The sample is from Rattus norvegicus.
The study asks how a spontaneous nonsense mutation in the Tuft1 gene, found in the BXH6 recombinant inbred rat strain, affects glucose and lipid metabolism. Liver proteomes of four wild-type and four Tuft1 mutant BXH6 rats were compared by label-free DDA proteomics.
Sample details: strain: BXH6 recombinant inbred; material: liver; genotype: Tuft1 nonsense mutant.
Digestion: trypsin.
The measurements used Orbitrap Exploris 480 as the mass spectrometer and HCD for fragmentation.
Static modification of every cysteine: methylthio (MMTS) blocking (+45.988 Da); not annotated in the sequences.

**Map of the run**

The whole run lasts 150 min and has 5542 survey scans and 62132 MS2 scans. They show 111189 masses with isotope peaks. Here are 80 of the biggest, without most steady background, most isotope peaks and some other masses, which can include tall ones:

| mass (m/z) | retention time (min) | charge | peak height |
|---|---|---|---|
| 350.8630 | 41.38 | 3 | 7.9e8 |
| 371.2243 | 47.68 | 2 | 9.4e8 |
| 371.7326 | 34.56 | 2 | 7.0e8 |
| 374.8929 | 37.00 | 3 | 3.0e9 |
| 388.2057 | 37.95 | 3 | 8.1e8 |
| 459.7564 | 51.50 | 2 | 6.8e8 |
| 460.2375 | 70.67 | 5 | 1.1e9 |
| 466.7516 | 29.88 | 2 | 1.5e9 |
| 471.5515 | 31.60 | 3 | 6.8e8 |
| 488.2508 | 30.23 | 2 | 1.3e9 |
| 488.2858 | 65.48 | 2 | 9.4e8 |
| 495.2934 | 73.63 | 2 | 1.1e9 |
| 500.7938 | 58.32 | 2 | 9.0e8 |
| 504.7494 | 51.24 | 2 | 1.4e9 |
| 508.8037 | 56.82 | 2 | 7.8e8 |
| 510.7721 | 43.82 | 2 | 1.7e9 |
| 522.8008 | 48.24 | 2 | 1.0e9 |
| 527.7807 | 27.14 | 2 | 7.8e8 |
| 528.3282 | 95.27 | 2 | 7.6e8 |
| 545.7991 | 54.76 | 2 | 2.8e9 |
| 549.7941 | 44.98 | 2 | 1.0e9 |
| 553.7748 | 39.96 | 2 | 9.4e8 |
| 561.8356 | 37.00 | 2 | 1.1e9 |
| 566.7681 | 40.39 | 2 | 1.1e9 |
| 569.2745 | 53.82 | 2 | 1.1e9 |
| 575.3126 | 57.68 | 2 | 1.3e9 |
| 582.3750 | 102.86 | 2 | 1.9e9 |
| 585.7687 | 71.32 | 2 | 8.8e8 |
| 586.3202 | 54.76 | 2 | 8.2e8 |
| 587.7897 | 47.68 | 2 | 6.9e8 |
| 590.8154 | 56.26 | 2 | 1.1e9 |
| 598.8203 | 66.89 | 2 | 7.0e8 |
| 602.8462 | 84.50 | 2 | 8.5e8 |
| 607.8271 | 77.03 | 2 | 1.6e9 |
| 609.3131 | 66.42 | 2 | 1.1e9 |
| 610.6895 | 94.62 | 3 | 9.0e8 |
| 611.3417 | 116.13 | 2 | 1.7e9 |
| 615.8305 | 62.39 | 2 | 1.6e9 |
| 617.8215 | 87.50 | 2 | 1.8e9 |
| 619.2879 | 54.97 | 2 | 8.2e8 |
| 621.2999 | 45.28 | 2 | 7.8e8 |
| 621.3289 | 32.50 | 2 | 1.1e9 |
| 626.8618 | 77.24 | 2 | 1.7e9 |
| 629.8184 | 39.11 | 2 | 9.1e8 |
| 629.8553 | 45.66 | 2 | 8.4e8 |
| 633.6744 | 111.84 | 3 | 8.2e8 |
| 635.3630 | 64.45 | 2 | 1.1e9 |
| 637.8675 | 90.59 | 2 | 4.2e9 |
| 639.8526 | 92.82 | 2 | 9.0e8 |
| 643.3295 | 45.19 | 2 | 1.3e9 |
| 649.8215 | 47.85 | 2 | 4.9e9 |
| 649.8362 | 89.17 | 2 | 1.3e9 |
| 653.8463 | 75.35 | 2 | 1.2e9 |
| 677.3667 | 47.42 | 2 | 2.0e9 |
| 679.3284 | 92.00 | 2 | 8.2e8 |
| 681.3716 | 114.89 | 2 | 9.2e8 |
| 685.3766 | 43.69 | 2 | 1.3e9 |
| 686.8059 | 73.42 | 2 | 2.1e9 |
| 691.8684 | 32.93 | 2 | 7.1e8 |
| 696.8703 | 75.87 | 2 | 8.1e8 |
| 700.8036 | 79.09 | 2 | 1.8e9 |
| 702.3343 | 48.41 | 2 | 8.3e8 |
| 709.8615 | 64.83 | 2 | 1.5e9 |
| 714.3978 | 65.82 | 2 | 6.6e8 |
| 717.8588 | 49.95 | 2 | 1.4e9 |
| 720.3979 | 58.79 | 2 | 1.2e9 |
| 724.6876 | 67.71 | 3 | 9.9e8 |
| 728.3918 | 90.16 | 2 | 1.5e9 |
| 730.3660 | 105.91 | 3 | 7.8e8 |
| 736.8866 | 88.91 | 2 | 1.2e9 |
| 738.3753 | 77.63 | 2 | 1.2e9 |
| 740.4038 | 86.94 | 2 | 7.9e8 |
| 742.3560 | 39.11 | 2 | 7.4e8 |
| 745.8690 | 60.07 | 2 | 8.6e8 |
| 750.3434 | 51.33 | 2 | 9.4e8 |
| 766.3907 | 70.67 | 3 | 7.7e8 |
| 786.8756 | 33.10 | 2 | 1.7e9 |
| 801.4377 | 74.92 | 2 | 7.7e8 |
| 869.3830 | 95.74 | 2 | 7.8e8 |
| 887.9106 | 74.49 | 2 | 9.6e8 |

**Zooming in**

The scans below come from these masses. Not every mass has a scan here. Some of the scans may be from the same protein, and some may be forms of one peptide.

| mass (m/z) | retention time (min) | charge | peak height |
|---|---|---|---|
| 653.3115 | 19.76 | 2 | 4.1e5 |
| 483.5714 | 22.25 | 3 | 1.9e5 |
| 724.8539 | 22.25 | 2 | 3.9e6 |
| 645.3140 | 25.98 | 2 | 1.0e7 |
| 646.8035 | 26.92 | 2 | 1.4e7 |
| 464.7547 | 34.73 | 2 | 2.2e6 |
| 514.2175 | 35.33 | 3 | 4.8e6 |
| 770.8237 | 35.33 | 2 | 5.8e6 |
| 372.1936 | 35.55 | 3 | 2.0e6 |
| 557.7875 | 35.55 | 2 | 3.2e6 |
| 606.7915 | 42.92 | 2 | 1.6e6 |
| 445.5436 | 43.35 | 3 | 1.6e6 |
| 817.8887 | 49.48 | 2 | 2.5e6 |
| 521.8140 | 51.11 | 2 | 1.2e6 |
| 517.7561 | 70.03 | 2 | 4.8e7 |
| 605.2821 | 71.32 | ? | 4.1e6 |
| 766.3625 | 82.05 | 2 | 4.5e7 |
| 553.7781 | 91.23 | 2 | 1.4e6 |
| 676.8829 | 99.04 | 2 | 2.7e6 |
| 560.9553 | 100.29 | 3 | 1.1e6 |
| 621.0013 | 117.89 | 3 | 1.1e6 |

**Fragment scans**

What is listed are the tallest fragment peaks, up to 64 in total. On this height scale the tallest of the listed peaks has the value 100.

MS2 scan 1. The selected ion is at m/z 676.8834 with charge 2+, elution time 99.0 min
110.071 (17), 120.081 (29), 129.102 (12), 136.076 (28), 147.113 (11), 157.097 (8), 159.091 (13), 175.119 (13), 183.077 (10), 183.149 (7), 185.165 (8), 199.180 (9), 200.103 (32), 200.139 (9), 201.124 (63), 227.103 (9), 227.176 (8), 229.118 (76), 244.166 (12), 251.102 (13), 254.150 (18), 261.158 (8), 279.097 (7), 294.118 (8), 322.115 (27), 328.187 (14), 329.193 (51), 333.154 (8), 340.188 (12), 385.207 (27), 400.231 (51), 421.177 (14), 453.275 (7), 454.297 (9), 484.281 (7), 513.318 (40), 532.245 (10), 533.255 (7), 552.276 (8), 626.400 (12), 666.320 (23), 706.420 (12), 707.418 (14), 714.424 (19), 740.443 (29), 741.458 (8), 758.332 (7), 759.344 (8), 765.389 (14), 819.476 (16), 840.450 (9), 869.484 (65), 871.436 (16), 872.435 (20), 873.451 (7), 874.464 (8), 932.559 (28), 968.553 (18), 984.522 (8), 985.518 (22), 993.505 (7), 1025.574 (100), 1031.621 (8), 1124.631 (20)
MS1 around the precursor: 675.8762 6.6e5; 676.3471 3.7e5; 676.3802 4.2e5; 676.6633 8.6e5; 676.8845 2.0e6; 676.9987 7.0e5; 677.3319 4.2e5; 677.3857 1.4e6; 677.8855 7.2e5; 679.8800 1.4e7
Peak assignments:
  175.119 y1
  329.193 y3
  400.231 y4
  513.318 y5
  626.400 y6
  740.443 y7
  869.484 y8
  968.553 y9
  1025.574 y10
  229.118 b2
  328.187 b3
  385.207 b4
  484.281 b5
  840.450 b8
  201.124 a2
  129.102 internal-VG-CO
  157.097 internal-VG
  199.180 internal-LI-CO
  227.176 internal-LI
Call: DLVGVENLIAPGR
Probability correct: 99%
Other candidates: -
From: FERM, ARHGEF and pleckstrin domain-containing protein 2 (Farp2, D3ZFK8)

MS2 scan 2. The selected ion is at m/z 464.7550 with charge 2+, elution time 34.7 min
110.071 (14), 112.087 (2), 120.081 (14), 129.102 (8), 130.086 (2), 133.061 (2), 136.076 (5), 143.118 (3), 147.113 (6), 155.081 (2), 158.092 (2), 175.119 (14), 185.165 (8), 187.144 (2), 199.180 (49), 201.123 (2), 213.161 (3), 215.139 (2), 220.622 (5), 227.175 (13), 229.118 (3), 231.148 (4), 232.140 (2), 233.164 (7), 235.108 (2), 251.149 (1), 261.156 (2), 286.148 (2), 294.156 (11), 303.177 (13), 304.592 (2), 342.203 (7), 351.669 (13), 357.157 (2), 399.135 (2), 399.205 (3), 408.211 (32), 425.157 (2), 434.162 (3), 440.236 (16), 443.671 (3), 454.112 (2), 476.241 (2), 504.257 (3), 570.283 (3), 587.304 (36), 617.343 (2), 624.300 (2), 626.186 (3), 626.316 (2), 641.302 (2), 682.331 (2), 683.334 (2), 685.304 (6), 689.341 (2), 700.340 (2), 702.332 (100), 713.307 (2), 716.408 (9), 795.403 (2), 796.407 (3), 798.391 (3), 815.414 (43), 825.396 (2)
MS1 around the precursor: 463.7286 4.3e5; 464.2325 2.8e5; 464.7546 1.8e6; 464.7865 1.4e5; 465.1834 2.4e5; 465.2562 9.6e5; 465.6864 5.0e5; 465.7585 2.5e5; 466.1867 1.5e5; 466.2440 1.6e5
Peak assignments:
  175.119 y1
  303.177 y2
  440.236 y3
  587.304 y4
  294.156 y4(2+)
  702.332 y5
  351.669 y5(2+)
  815.414 y6
  408.211 y6(2+)
  227.175 b2
  342.203 b3
  158.092 y1-NH3
  286.148 y2-NH3
  570.283 y4-NH3
  685.304 y5-NH3
  798.391 y6-NH3
  399.205 y6-H2O(2+)
  199.180 a2
  201.123 internal-LD-CO
  229.118 internal-LD
  110.071 imm. H
  112.087 imm. R-NH3
  120.081 imm. F
Call: ILDFHQR
Probability correct: 99%
Other candidates: -
From: FERM, ARHGEF and pleckstrin domain-containing protein 2 (Farp2, D3ZFK8)

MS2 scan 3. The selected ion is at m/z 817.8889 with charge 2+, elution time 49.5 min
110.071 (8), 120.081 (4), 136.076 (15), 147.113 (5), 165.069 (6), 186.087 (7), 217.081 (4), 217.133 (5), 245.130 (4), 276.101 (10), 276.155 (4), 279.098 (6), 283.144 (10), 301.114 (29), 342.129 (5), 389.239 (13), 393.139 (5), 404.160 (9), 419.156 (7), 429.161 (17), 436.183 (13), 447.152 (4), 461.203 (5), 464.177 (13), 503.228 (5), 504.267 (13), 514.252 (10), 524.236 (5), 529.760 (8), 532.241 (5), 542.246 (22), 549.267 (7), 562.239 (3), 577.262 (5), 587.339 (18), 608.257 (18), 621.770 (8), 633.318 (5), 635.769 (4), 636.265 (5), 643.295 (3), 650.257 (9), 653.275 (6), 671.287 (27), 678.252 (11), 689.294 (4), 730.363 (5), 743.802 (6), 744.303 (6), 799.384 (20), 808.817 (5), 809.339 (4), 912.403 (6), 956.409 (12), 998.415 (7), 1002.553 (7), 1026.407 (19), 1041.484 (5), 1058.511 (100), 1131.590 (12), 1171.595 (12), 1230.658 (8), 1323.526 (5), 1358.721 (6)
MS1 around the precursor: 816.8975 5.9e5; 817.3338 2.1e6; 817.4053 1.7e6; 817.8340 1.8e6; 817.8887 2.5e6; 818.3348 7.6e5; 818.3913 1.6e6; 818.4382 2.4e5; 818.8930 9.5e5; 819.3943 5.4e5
Peak assignments:
  147.113 y1
  1058.511 y9
  529.760 y9(2+)
  1171.595 y10
  186.087 b2
  301.114 b3
  464.177 b4
  577.262 b5
  1041.484 y9-NH3
  447.152 b4-NH3
  436.183 a4
  549.267 a5
  393.139 internal-NDY
  136.076 imm. Y
Call: ANDYLPNQEQSLDK
Probability correct: 90%
Other candidates: -
From: FERM, ARHGEF and pleckstrin domain-containing protein 2 (Farp2, D3ZFK8)
Probable second peptide in the scan: YFDDHPNHPFTDE (2+), giving y5 608.257, b5 678.252, y8 956.409, b8 1026.407, y11 1323.526

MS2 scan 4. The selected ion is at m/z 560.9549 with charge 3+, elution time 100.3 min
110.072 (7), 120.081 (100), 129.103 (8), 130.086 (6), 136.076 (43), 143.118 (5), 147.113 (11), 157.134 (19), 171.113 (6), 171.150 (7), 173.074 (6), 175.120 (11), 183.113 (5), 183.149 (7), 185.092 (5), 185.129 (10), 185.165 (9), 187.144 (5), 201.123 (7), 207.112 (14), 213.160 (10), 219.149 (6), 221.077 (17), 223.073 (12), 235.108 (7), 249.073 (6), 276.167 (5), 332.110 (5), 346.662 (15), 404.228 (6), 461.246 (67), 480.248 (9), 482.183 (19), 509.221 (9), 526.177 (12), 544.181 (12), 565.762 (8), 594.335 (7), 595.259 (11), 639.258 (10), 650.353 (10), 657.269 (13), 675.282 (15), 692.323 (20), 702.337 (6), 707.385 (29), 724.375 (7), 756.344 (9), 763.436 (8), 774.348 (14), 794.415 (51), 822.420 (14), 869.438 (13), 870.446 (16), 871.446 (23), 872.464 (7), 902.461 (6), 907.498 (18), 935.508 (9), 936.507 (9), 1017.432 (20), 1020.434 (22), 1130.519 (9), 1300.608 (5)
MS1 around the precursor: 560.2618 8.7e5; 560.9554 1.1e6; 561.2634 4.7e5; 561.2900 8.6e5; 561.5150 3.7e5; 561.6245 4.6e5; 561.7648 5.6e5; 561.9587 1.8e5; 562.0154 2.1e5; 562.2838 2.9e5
Peak assignments:
  175.120 y1
  276.167 y2
  404.228 y3
  461.246 y4
  707.385 y6
  794.415 y7
  907.498 y8
  675.282 b6
  774.348 b7
  657.269 b6-H2O
  756.344 b7-H2O
  183.113 internal-LS-H2O
  185.165 internal-LV-CO
  201.123 internal-LS
  207.112 internal-SF-CO
  213.160 internal-LV
  235.108 internal-SF
  332.110 internal-TDD
  120.081 imm. F
Call: ETDDTLVLSFVGQTR
Probability correct: 99%
Other candidates: -
From: DNA damage-binding protein 1 (Ddb1, Q9ESW0)

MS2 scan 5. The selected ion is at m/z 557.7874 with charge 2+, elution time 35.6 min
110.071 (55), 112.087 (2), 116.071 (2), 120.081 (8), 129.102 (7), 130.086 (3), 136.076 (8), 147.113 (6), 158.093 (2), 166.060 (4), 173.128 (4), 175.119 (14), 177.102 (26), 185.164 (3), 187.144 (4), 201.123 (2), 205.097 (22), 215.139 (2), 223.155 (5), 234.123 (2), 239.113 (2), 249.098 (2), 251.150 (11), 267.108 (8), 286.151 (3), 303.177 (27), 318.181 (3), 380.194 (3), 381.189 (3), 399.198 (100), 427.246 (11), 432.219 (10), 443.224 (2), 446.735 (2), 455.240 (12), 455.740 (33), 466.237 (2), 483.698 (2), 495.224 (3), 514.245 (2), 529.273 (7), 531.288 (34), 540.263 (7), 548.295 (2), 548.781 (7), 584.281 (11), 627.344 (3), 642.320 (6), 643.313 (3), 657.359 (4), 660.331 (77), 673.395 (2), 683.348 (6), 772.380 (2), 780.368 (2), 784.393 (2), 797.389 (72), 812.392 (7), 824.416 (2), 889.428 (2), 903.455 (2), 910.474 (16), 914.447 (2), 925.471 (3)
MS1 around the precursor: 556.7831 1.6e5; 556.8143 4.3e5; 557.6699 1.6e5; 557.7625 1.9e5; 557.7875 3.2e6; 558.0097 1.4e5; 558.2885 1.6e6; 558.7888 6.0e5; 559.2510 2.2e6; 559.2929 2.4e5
Peak assignments:
  175.119 y1
  303.177 y2
  432.219 y3
  531.288 y4
  660.331 y5
  797.389 y6
  399.198 y6(2+)
  910.474 y7
  455.740 y7(2+)
  529.273 y8(2+)
  205.097 b2
  318.181 b3
  455.240 b4
  584.281 b5
  683.348 b6
  812.392 b7
  158.093 y1-NH3
  286.151 y2-NH3
  642.320 y5-H2O
  780.368 y6-NH3
  446.735 y7-H2O(2+)
  177.102 a2
  427.246 a4
  784.393 a7
  548.781 parent-H2O(2+)
  223.155 internal-LH-CO
  239.113 internal-HE-CO
  249.098 internal-HE-H2O
  251.150 internal-LH
  267.108 internal-HE
  380.194 internal-LHE
  110.071 imm. H
  112.087 imm. R-NH3
  120.081 imm. F
Call: GFLHEVEQR
Probability correct: 99%
Other candidates: -
From: FERM, ARHGEF and pleckstrin domain-containing protein 2 (Farp2, D3ZFK8)

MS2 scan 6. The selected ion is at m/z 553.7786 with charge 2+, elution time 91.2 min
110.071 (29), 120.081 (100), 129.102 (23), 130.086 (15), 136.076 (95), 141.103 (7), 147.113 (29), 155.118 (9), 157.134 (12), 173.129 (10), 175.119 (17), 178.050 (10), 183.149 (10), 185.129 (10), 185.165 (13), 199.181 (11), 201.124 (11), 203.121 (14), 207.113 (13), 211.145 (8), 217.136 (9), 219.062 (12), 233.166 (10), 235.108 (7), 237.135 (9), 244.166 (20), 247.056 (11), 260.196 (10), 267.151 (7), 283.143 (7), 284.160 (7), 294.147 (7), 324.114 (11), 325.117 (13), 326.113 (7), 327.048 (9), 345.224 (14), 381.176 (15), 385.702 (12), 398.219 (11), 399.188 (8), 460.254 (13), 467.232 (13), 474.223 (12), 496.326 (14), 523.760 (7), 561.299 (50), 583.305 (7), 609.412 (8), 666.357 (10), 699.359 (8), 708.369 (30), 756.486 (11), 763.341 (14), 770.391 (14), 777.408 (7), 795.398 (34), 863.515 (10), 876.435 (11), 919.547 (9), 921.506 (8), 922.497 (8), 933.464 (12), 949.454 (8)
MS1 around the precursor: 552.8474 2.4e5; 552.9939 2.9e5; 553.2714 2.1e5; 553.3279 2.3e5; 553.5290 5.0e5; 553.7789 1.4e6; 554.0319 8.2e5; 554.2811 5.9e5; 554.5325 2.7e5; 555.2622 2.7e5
Peak assignments:
  175.119 y1
  345.224 y3
  460.254 y4
  561.299 y5
  708.369 y6
  795.398 y7
  399.188 b4
  294.147 b3-H2O
  381.176 b4-H2O
  284.160 a3
  120.081 imm. F
Call: (-17.03)-QSISFTDGLR
Probability correct: 99%
Other candidates: -
From: FERM, ARHGEF and pleckstrin domain-containing protein 2 (Farp2, D3ZFK8)

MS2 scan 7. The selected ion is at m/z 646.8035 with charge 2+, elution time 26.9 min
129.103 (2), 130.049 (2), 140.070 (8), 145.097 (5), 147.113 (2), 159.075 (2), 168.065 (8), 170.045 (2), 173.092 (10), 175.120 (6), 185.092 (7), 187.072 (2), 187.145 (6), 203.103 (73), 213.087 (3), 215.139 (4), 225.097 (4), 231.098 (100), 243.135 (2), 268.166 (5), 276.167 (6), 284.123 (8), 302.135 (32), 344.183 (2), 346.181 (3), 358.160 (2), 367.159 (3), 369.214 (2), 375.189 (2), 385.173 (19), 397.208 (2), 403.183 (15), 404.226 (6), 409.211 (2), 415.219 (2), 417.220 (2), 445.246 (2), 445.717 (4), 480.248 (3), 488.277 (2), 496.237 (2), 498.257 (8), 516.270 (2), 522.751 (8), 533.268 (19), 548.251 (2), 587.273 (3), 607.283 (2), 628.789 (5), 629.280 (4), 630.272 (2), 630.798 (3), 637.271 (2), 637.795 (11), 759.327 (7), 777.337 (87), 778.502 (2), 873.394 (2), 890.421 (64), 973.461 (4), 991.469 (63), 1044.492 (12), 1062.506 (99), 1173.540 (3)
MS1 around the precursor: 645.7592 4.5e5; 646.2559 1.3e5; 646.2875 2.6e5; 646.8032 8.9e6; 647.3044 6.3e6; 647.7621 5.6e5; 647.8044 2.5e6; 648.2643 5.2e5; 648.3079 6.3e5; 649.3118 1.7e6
Peak assignments:
  175.120 y1
  276.167 y2
  404.226 y3
  533.268 y4
  777.337 y6
  890.421 y7
  445.717 y7(2+)
  991.469 y8
  496.237 y8(2+)
  1062.506 y9
  231.098 b2
  302.135 b3
  403.183 b4
  516.270 b5
  759.327 y6-H2O
  873.394 y7-NH3
  973.461 y8-H2O
  1044.492 y9-H2O
  522.751 y9-H2O(2+)
  1173.540 y10-H2O
  587.273 y10-H2O(2+)
  213.087 b2-H2O
  284.123 b3-H2O
  385.173 b4-H2O
  498.257 b5-H2O
  203.103 a2
  375.189 a4
  637.795 parent-H2O(2+)
  145.097 internal-AT-CO
  173.092 internal-AT
  187.145 internal-TL-CO
  215.139 internal-TL
  243.135 internal-LE
  344.183 internal-TLE
  358.160 internal-LED
  415.219 internal-EATL
Call: TEATLEDEQTR
Probability correct: 99%
Other candidates: -
From: Ribosome-binding protein 1 (Rrbp1, F1M853)

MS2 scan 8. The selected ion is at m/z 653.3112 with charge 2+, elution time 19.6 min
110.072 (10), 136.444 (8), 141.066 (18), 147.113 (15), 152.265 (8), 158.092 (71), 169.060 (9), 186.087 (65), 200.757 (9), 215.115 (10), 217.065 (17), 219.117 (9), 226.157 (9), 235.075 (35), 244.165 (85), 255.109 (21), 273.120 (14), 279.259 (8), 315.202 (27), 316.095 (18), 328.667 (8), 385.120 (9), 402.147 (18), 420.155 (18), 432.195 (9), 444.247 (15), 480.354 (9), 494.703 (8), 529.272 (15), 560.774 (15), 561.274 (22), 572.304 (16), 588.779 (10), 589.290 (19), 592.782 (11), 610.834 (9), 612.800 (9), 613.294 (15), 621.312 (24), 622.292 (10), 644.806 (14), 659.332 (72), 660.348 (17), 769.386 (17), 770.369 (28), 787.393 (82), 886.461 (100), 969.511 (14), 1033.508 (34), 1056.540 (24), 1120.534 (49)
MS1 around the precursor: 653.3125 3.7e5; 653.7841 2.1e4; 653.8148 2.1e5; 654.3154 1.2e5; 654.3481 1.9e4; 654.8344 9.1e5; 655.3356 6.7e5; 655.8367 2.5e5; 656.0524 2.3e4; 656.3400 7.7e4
Peak assignments:
  147.113 y1
  244.165 y2
  315.202 y3
  444.247 y4
  572.304 y5
  659.332 y6
  787.393 y7
  886.461 y8
  1033.508 y9
  1120.534 y10
  560.774 y10(2+)
  186.087 b2
  273.120 b3
  420.155 b4
  226.157 y2-H2O
  769.386 y7-H2O
  770.369 y7-NH3
  169.060 b2-NH3
  255.109 b3-H2O
  402.147 b4-H2O
  158.092 a2
  621.312 parent-CH4SO(2+)
  644.806 parent-NH3(2+)
  217.065 internal-SM(+15.99)-H2O
  235.075 internal-SM(+15.99)
Call: NASM(+15.99)VQSQEAPK
Probability correct: 99%
Other candidates: -
From: Ribosome-binding protein 1 (Rrbp1, F1M853)

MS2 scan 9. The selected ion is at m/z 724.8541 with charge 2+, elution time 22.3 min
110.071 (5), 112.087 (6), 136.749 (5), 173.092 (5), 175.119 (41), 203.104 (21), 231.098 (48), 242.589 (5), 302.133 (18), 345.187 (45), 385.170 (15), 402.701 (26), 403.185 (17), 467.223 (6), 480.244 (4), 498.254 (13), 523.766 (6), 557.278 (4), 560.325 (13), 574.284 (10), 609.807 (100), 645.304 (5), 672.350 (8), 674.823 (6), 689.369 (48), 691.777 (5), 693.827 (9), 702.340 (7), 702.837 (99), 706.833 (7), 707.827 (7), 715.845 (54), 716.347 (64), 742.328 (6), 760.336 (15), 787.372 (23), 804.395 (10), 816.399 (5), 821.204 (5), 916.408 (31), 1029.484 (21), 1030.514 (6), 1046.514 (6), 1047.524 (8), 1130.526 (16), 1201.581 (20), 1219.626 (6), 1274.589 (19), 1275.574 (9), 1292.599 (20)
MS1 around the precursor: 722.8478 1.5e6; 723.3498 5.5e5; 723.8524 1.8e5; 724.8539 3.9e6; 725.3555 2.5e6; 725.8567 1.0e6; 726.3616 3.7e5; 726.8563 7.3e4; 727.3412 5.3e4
Compared with scan 7, the neutral mass is about 156.10 Da heavier. The peaks in common include scan 7's b2, b3, b4 and y1. Shifted by that mass, divided by the ion's charge: scan 7's y3 to 560.325 (y4 here), y4 to 689.369 (y5 here), y7 to 1046.514 (y8 here), y7(2+) to 523.766 (y8(2+) here), y8(2+) to 574.284 (y9(2+) here).
Peak assignments:
  175.119 y1
  560.325 y4
  689.369 y5
  804.395 y6
  402.701 y6(2+)
  467.223 y7(2+)
  1046.514 y8
  523.766 y8(2+)
  574.284 y9(2+)
  609.807 y10(2+)
  231.098 b2
  302.133 b3
  403.185 b4
  645.304 b6
  760.336 b7
  1274.589 b11
  672.350 y5-NH3
  787.372 y6-NH3
  916.408 y7-NH3
  1201.581 y10-NH3
  385.170 b4-H2O
  498.254 b5-H2O
  742.328 b7-H2O
  203.104 a2
  715.845 parent-H2O(2+)
  716.347 parent-NH3(2+)
  173.092 internal-AT
  112.087 imm. R-NH3
  1047.524 y8 13C
Call: TEATLEDEQTRR
Probability correct: 99%
Other candidates: -
From: Ribosome-binding protein 1 (Rrbp1, F1M853)

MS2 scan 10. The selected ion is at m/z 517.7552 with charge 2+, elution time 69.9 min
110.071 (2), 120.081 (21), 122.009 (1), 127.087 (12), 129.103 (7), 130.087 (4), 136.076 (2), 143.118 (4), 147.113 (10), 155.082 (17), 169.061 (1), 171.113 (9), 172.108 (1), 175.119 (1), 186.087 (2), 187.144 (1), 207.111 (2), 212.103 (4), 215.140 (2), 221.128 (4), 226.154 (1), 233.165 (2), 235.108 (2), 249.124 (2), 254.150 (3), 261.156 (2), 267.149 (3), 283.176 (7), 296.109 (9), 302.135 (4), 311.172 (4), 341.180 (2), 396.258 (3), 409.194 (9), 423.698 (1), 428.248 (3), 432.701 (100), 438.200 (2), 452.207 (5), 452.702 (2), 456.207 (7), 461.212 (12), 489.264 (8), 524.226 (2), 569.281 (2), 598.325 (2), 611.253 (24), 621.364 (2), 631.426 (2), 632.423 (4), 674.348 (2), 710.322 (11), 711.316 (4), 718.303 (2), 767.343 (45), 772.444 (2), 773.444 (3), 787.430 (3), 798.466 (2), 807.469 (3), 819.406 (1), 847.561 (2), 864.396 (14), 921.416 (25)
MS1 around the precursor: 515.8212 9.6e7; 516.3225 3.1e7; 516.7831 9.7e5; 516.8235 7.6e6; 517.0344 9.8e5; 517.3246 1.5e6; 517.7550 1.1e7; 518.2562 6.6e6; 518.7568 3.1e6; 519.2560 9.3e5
Peak assignments:
  147.113 y1
  296.109 y2
  409.194 y3
  524.226 y4
  611.253 y5
  710.322 y6
  767.343 y7
  864.396 y8
  432.701 y8(2+)
  921.416 y9
  461.212 y9(2+)
  171.113 b2
  129.103 y1-H2O
  130.087 y1-NH3
  423.698 y8-H2O(2+)
  452.207 y9-H2O(2+)
  452.702 y9-NH3(2+)
  143.118 a2
  127.087 internal-GP-CO
  155.082 internal-GP
  212.103 internal-GPG
  254.150 internal-PGV
  302.135 internal-VSD
  311.172 internal-GPGV
  341.180 internal-PGVS
  456.207 internal-PGVSD
Call: LGPGVSDICK
Probability correct: 99%
Other candidates: -
From: Prosaposin (Psap, P10960)

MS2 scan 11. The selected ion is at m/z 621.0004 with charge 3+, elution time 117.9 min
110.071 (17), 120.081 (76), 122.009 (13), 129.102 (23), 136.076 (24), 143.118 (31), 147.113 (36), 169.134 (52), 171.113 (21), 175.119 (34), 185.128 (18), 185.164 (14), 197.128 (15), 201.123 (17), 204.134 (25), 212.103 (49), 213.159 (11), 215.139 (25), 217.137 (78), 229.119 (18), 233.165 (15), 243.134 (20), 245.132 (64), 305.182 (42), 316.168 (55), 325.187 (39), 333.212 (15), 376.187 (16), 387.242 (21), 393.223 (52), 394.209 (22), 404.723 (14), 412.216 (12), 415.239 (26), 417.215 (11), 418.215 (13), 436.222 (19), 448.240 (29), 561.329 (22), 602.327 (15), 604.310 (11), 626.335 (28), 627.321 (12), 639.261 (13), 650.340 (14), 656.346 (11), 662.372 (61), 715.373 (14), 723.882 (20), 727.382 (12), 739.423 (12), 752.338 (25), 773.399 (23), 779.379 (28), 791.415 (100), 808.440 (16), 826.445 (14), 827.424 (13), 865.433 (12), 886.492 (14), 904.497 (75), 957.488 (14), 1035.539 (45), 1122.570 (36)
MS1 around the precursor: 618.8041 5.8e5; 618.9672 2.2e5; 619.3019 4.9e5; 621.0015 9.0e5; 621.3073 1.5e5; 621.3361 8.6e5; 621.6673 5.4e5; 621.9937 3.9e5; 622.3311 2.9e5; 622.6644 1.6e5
Peak assignments:
  147.113 y1
  333.212 y3
  448.240 y4
  561.329 y5
  662.372 y6
  791.415 y7
  904.497 y8
  1035.539 y9
  1122.570 y10
  723.882 y13(2+)
  245.132 b2
  316.168 b3
  415.239 b4
  626.335 b6
  739.423 b7
  826.445 b8
  957.488 b9
  129.102 y1-H2O
  886.492 y8-H2O
  715.373 y13-NH3(2+)
  808.440 b8-H2O
  217.137 a2
  387.242 a4
  143.118 internal-AV-CO
  169.134 internal-VP-CO
  171.113 internal-AV
  197.128 internal-VP
  201.123 internal-LS
  212.103 internal-PN
  215.139 internal-TI
  229.119 internal-ID
  243.134 internal-LE
  325.187 internal-PNL
  412.216 internal-PNLS
  656.346 internal-PNLSML
Call: LMAVPNLSMLETIDSVK
Probability correct: 99%
Other candidates: -
From: Pyridoxal phosphate homeostasis protein (Plpbp, A0ABK0LN13)

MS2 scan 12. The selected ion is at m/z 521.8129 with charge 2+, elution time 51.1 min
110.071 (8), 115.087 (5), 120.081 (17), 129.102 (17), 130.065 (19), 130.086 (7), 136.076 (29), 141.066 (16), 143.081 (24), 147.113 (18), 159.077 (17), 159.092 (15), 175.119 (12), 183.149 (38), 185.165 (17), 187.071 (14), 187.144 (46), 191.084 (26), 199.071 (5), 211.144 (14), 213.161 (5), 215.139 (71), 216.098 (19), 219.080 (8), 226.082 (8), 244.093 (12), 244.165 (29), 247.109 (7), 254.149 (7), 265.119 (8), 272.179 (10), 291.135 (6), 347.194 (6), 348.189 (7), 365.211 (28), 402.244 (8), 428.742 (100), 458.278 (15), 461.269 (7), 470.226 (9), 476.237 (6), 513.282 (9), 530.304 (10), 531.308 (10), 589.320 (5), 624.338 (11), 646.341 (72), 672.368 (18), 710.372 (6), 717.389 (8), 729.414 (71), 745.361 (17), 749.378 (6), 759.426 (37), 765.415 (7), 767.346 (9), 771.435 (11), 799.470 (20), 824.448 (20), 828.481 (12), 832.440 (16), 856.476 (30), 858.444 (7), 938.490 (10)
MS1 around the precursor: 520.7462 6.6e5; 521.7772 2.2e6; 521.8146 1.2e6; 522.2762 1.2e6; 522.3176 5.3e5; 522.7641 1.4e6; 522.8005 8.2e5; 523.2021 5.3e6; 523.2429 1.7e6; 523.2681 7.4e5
Peak assignments:
  147.113 y1
  729.414 y7
  365.211 y7(2+)
  828.481 y8
  215.139 b2
  129.102 y1-H2O
  130.086 y1-NH3
  765.415 b8-H2O
  187.144 a2
  470.226 internal-PATEA
Call: TLVPATEAIK
Probability correct: 90%
Other candidates: -
From: Prosaposin (Psap, P10960)
Probable second peptide in the scan: ADPLGLEAEK (2+), giving b2 187.071, y3 347.194, y4 476.237, y5 589.320, y6 646.341, y7 759.426, y8 856.476

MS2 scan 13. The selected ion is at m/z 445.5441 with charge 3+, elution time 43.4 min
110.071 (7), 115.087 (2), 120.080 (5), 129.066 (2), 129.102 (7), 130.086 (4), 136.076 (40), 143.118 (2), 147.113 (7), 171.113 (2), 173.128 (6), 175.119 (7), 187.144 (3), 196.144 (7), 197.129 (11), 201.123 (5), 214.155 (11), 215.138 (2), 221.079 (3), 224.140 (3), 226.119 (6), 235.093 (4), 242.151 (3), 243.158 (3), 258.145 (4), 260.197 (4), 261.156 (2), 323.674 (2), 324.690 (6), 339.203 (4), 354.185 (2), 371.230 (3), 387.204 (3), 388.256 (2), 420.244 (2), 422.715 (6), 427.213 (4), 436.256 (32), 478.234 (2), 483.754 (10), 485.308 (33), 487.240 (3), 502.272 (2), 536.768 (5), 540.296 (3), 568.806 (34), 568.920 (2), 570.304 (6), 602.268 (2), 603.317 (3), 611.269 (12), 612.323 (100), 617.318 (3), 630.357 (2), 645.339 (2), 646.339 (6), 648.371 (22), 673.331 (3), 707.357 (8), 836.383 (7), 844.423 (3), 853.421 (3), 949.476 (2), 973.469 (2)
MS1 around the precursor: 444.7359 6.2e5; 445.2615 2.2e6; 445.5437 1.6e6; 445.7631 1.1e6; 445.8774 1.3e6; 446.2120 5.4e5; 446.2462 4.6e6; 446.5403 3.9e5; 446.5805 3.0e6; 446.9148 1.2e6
Peak assignments:
  175.119 y1
  570.304 y4
  707.357 y5
  354.185 y5(2+)
  844.423 y6
  422.715 y6(2+)
  973.469 y7
  487.240 y7(2+)
  536.768 y8(2+)
  611.269 y9(2+)
  478.234 y7-H2O(2+)
  602.268 y9-H2O(2+)
  235.093 a2
  110.071 imm. H
  120.080 imm. F
Call: ICVEHHTFFR
Probability correct: 90%
Other candidates: -
From: FERM, ARHGEF and pleckstrin domain-containing protein 2 (Farp2, D3ZFK8)

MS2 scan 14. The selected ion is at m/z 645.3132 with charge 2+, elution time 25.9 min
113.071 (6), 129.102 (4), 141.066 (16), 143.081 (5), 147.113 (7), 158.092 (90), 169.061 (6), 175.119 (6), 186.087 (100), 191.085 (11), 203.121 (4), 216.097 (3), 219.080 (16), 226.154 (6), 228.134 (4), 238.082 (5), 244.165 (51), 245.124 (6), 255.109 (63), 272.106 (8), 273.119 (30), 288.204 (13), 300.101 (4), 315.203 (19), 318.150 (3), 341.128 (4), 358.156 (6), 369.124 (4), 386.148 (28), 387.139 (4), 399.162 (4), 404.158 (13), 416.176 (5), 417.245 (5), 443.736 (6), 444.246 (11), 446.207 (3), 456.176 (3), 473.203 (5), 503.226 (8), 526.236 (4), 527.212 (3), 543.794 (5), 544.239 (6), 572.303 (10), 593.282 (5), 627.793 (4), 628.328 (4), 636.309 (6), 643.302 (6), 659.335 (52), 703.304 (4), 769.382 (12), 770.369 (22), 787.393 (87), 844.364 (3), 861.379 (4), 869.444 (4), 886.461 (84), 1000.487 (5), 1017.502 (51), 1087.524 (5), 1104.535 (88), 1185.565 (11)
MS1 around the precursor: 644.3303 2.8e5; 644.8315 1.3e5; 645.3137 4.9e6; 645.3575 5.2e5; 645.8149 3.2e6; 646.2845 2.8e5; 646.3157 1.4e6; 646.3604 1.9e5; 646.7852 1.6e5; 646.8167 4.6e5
Against scan 8, the neutral mass is about 16.00 Da lighter. The peaks in common include that scan's y1, y2, y3, y4, y5, y6, y7 and y8. Shifted by that mass: scan 8's b4 to 404.158, y9 to 1017.502, y10 to 1104.535.
Peak assignments:
  147.113 y1
  244.165 y2
  315.203 y3
  444.246 y4
  572.303 y5
  659.335 y6
  787.393 y7
  886.461 y8
  443.736 y8(2+)
  1017.502 y9
  1104.535 y10
  186.087 b2
  273.119 b3
  404.158 b4
  503.226 b5
  129.102 y1-H2O
  226.154 y2-H2O
  769.382 y7-H2O
  770.369 y7-NH3
  869.444 y8-NH3
  169.061 b2-NH3
  255.109 b3-H2O
  386.148 b4-H2O
  158.092 a2
  245.124 a3
  636.309 parent-H2O(2+)
  191.085 internal-SM-CO
  216.097 internal-QS
  219.080 internal-SM
  228.134 internal-VQ
  318.150 internal-SMV
  416.176 internal-SQEA
  446.207 internal-SMVQ
Call: NASMVQSQEAPK
Probability correct: 99%
Other candidates: -
From: Ribosome-binding protein 1 (Rrbp1, F1M853)

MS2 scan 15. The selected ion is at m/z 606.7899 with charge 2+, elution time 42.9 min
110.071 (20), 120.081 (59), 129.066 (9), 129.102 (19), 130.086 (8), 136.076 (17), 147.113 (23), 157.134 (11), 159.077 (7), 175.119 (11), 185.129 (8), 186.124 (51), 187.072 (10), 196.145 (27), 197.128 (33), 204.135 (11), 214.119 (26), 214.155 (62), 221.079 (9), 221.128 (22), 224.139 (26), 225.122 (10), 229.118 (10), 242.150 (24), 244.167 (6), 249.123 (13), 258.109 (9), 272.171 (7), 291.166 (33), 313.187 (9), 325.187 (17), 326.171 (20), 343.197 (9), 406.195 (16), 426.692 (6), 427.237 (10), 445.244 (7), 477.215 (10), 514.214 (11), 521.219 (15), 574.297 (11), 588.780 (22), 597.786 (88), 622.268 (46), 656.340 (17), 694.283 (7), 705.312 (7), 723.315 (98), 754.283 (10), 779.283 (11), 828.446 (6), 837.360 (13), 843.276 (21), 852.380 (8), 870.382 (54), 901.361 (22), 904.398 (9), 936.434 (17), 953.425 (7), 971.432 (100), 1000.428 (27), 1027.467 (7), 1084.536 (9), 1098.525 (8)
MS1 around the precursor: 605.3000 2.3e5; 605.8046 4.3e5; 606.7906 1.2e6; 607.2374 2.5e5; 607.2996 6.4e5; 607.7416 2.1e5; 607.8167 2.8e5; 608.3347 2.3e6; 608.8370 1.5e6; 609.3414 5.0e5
Peak assignments:
  147.113 y1
  204.135 y2
  291.166 y3
  406.195 y4
  521.219 y5
  622.268 y6
  723.315 y7
  870.382 y8
  971.432 y9
  242.150 b2
  343.197 b3
  129.102 y1-H2O
  130.086 y1-NH3
  186.124 y2-H2O
  705.312 y7-H2O
  852.380 y8-H2O
  426.692 y8-H2O(2+)
  953.425 y9-H2O
  477.215 y9-H2O(2+)
  224.139 b2-H2O
  225.122 b2-NH3
  325.187 b3-H2O
  326.171 b3-NH3
  904.398 b8-H2O
  214.155 a2
  597.786 parent-H2O(2+)
  221.128 internal-TF-CO
  249.123 internal-TF
  120.081 imm. F
Call: QLTFTTDDSGK
Probability correct: 99%
Other candidates: -
From: Translin-associated protein X (Tsnax, Q9JHB5)

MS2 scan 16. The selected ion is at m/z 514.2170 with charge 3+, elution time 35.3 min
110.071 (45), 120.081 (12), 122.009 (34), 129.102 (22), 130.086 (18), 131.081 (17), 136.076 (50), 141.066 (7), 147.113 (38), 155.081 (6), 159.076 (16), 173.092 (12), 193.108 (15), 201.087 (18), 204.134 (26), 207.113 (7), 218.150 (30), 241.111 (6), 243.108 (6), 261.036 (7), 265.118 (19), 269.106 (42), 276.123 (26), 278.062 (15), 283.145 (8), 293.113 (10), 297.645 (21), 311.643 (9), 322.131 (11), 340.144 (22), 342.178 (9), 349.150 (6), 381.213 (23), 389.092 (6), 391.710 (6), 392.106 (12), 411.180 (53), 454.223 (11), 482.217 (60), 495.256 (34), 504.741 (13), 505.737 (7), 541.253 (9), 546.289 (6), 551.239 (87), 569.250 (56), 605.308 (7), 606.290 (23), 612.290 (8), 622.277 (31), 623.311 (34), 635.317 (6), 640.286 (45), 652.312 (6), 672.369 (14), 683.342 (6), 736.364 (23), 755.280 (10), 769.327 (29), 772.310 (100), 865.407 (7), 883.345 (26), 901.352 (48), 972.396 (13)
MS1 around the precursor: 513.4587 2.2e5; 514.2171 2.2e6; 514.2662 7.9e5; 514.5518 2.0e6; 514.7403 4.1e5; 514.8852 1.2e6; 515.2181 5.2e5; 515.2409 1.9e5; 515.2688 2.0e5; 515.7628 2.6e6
Peak assignments:
  147.113 y1
  218.150 y2
  381.213 y3
  495.256 y4
  623.311 y5
  772.310 y6
  901.352 y7
  972.396 y8
  269.106 b2
  340.144 b3
  411.180 b4
  482.217 b5
  569.250 b6
  640.286 b7
  769.327 b8
  129.102 y1-H2O
  130.086 y1-NH3
  606.290 y5-NH3
  755.280 y6-NH3
  883.345 y7-H2O
  322.131 b3-H2O
  551.239 b6-H2O
  276.123 b6-H2O(2+)
  622.277 b7-H2O
  311.643 b7-H2O(2+)
  241.111 a2
  454.223 a5
  541.253 a6
  612.290 a7
  131.081 internal-AS-CO
  141.066 internal-AS-H2O
  159.076 internal-AS
  173.092 internal-AE-CO
  201.087 internal-AE
  243.108 internal-QN
  278.062 internal-CQ
  349.150 internal-NYA
  392.106 internal-CQN
  110.071 imm. H
  136.076 imm. Y
Call: HMAAASAECQNYAK
Probability correct: 99%
Other candidates: -
From: Ribosome-binding protein 1 (Rrbp1, F1M853)

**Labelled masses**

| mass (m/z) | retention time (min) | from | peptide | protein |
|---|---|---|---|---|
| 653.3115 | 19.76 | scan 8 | NASM(+15.99)VQSQEAPK | Rrbp1 |
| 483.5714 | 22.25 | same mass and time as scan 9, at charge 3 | TEATLEDEQTRR | Rrbp1 |
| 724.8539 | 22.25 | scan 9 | TEATLEDEQTRR | Rrbp1 |
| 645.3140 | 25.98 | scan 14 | NASMVQSQEAPK | Rrbp1 |
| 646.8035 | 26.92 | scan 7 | TEATLEDEQTR | Rrbp1 |
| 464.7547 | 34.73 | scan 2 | ILDFHQR | Farp2 |
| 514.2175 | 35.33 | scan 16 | HMAAASAECQNYAK | Rrbp1 |
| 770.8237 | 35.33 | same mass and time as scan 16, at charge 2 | HMAAASAECQNYAK | Rrbp1 |
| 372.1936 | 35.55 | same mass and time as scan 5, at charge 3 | GFLHEVEQR | Farp2 |
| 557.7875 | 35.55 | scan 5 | GFLHEVEQR | Farp2 |
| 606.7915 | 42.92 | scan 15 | QLTFTTDDSGK | Tsnax |
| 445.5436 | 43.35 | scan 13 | ICVEHHTFFR | Farp2 |
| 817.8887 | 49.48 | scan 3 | ANDYLPNQEQSLDK | Farp2 |
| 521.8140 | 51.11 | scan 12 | TLVPATEAIK | Psap |
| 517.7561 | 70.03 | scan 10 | LGPGVSDICK | Psap |
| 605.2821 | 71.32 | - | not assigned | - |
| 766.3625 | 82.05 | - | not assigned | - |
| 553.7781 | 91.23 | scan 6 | (-17.03)-QSISFTDGLR | Farp2 |
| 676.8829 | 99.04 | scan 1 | DLVGVENLIAPGR | Farp2 |
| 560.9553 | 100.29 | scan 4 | ETDDTLVLSFVGQTR | Ddb1 |
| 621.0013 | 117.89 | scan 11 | LMAVPNLSMLETIDSVK | Plpbp |

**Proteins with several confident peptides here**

- Scans 1, 2, 3, 5, 6 and 13: 6 peptides of FERM, ARHGEF and pleckstrin domain-containing protein 2 (Farp2, D3ZFK8). These scans cover residues 186-206, 312-321, 386-395, 594-602 and 740-752 of its 1060 residues.
- Scans 7, 8, 9, 14 and 16: 4 peptides of Ribosome-binding protein 1 (Rrbp1, F1M853). These scans cover residues 661-672, 1255-1268 and 1340-1351 of its 1453 residues.
- Scans 10 and 12: 2 peptides of Prosaposin (Psap, P10960). These scans cover residues 232-241 and 280-289 of its 554 residues.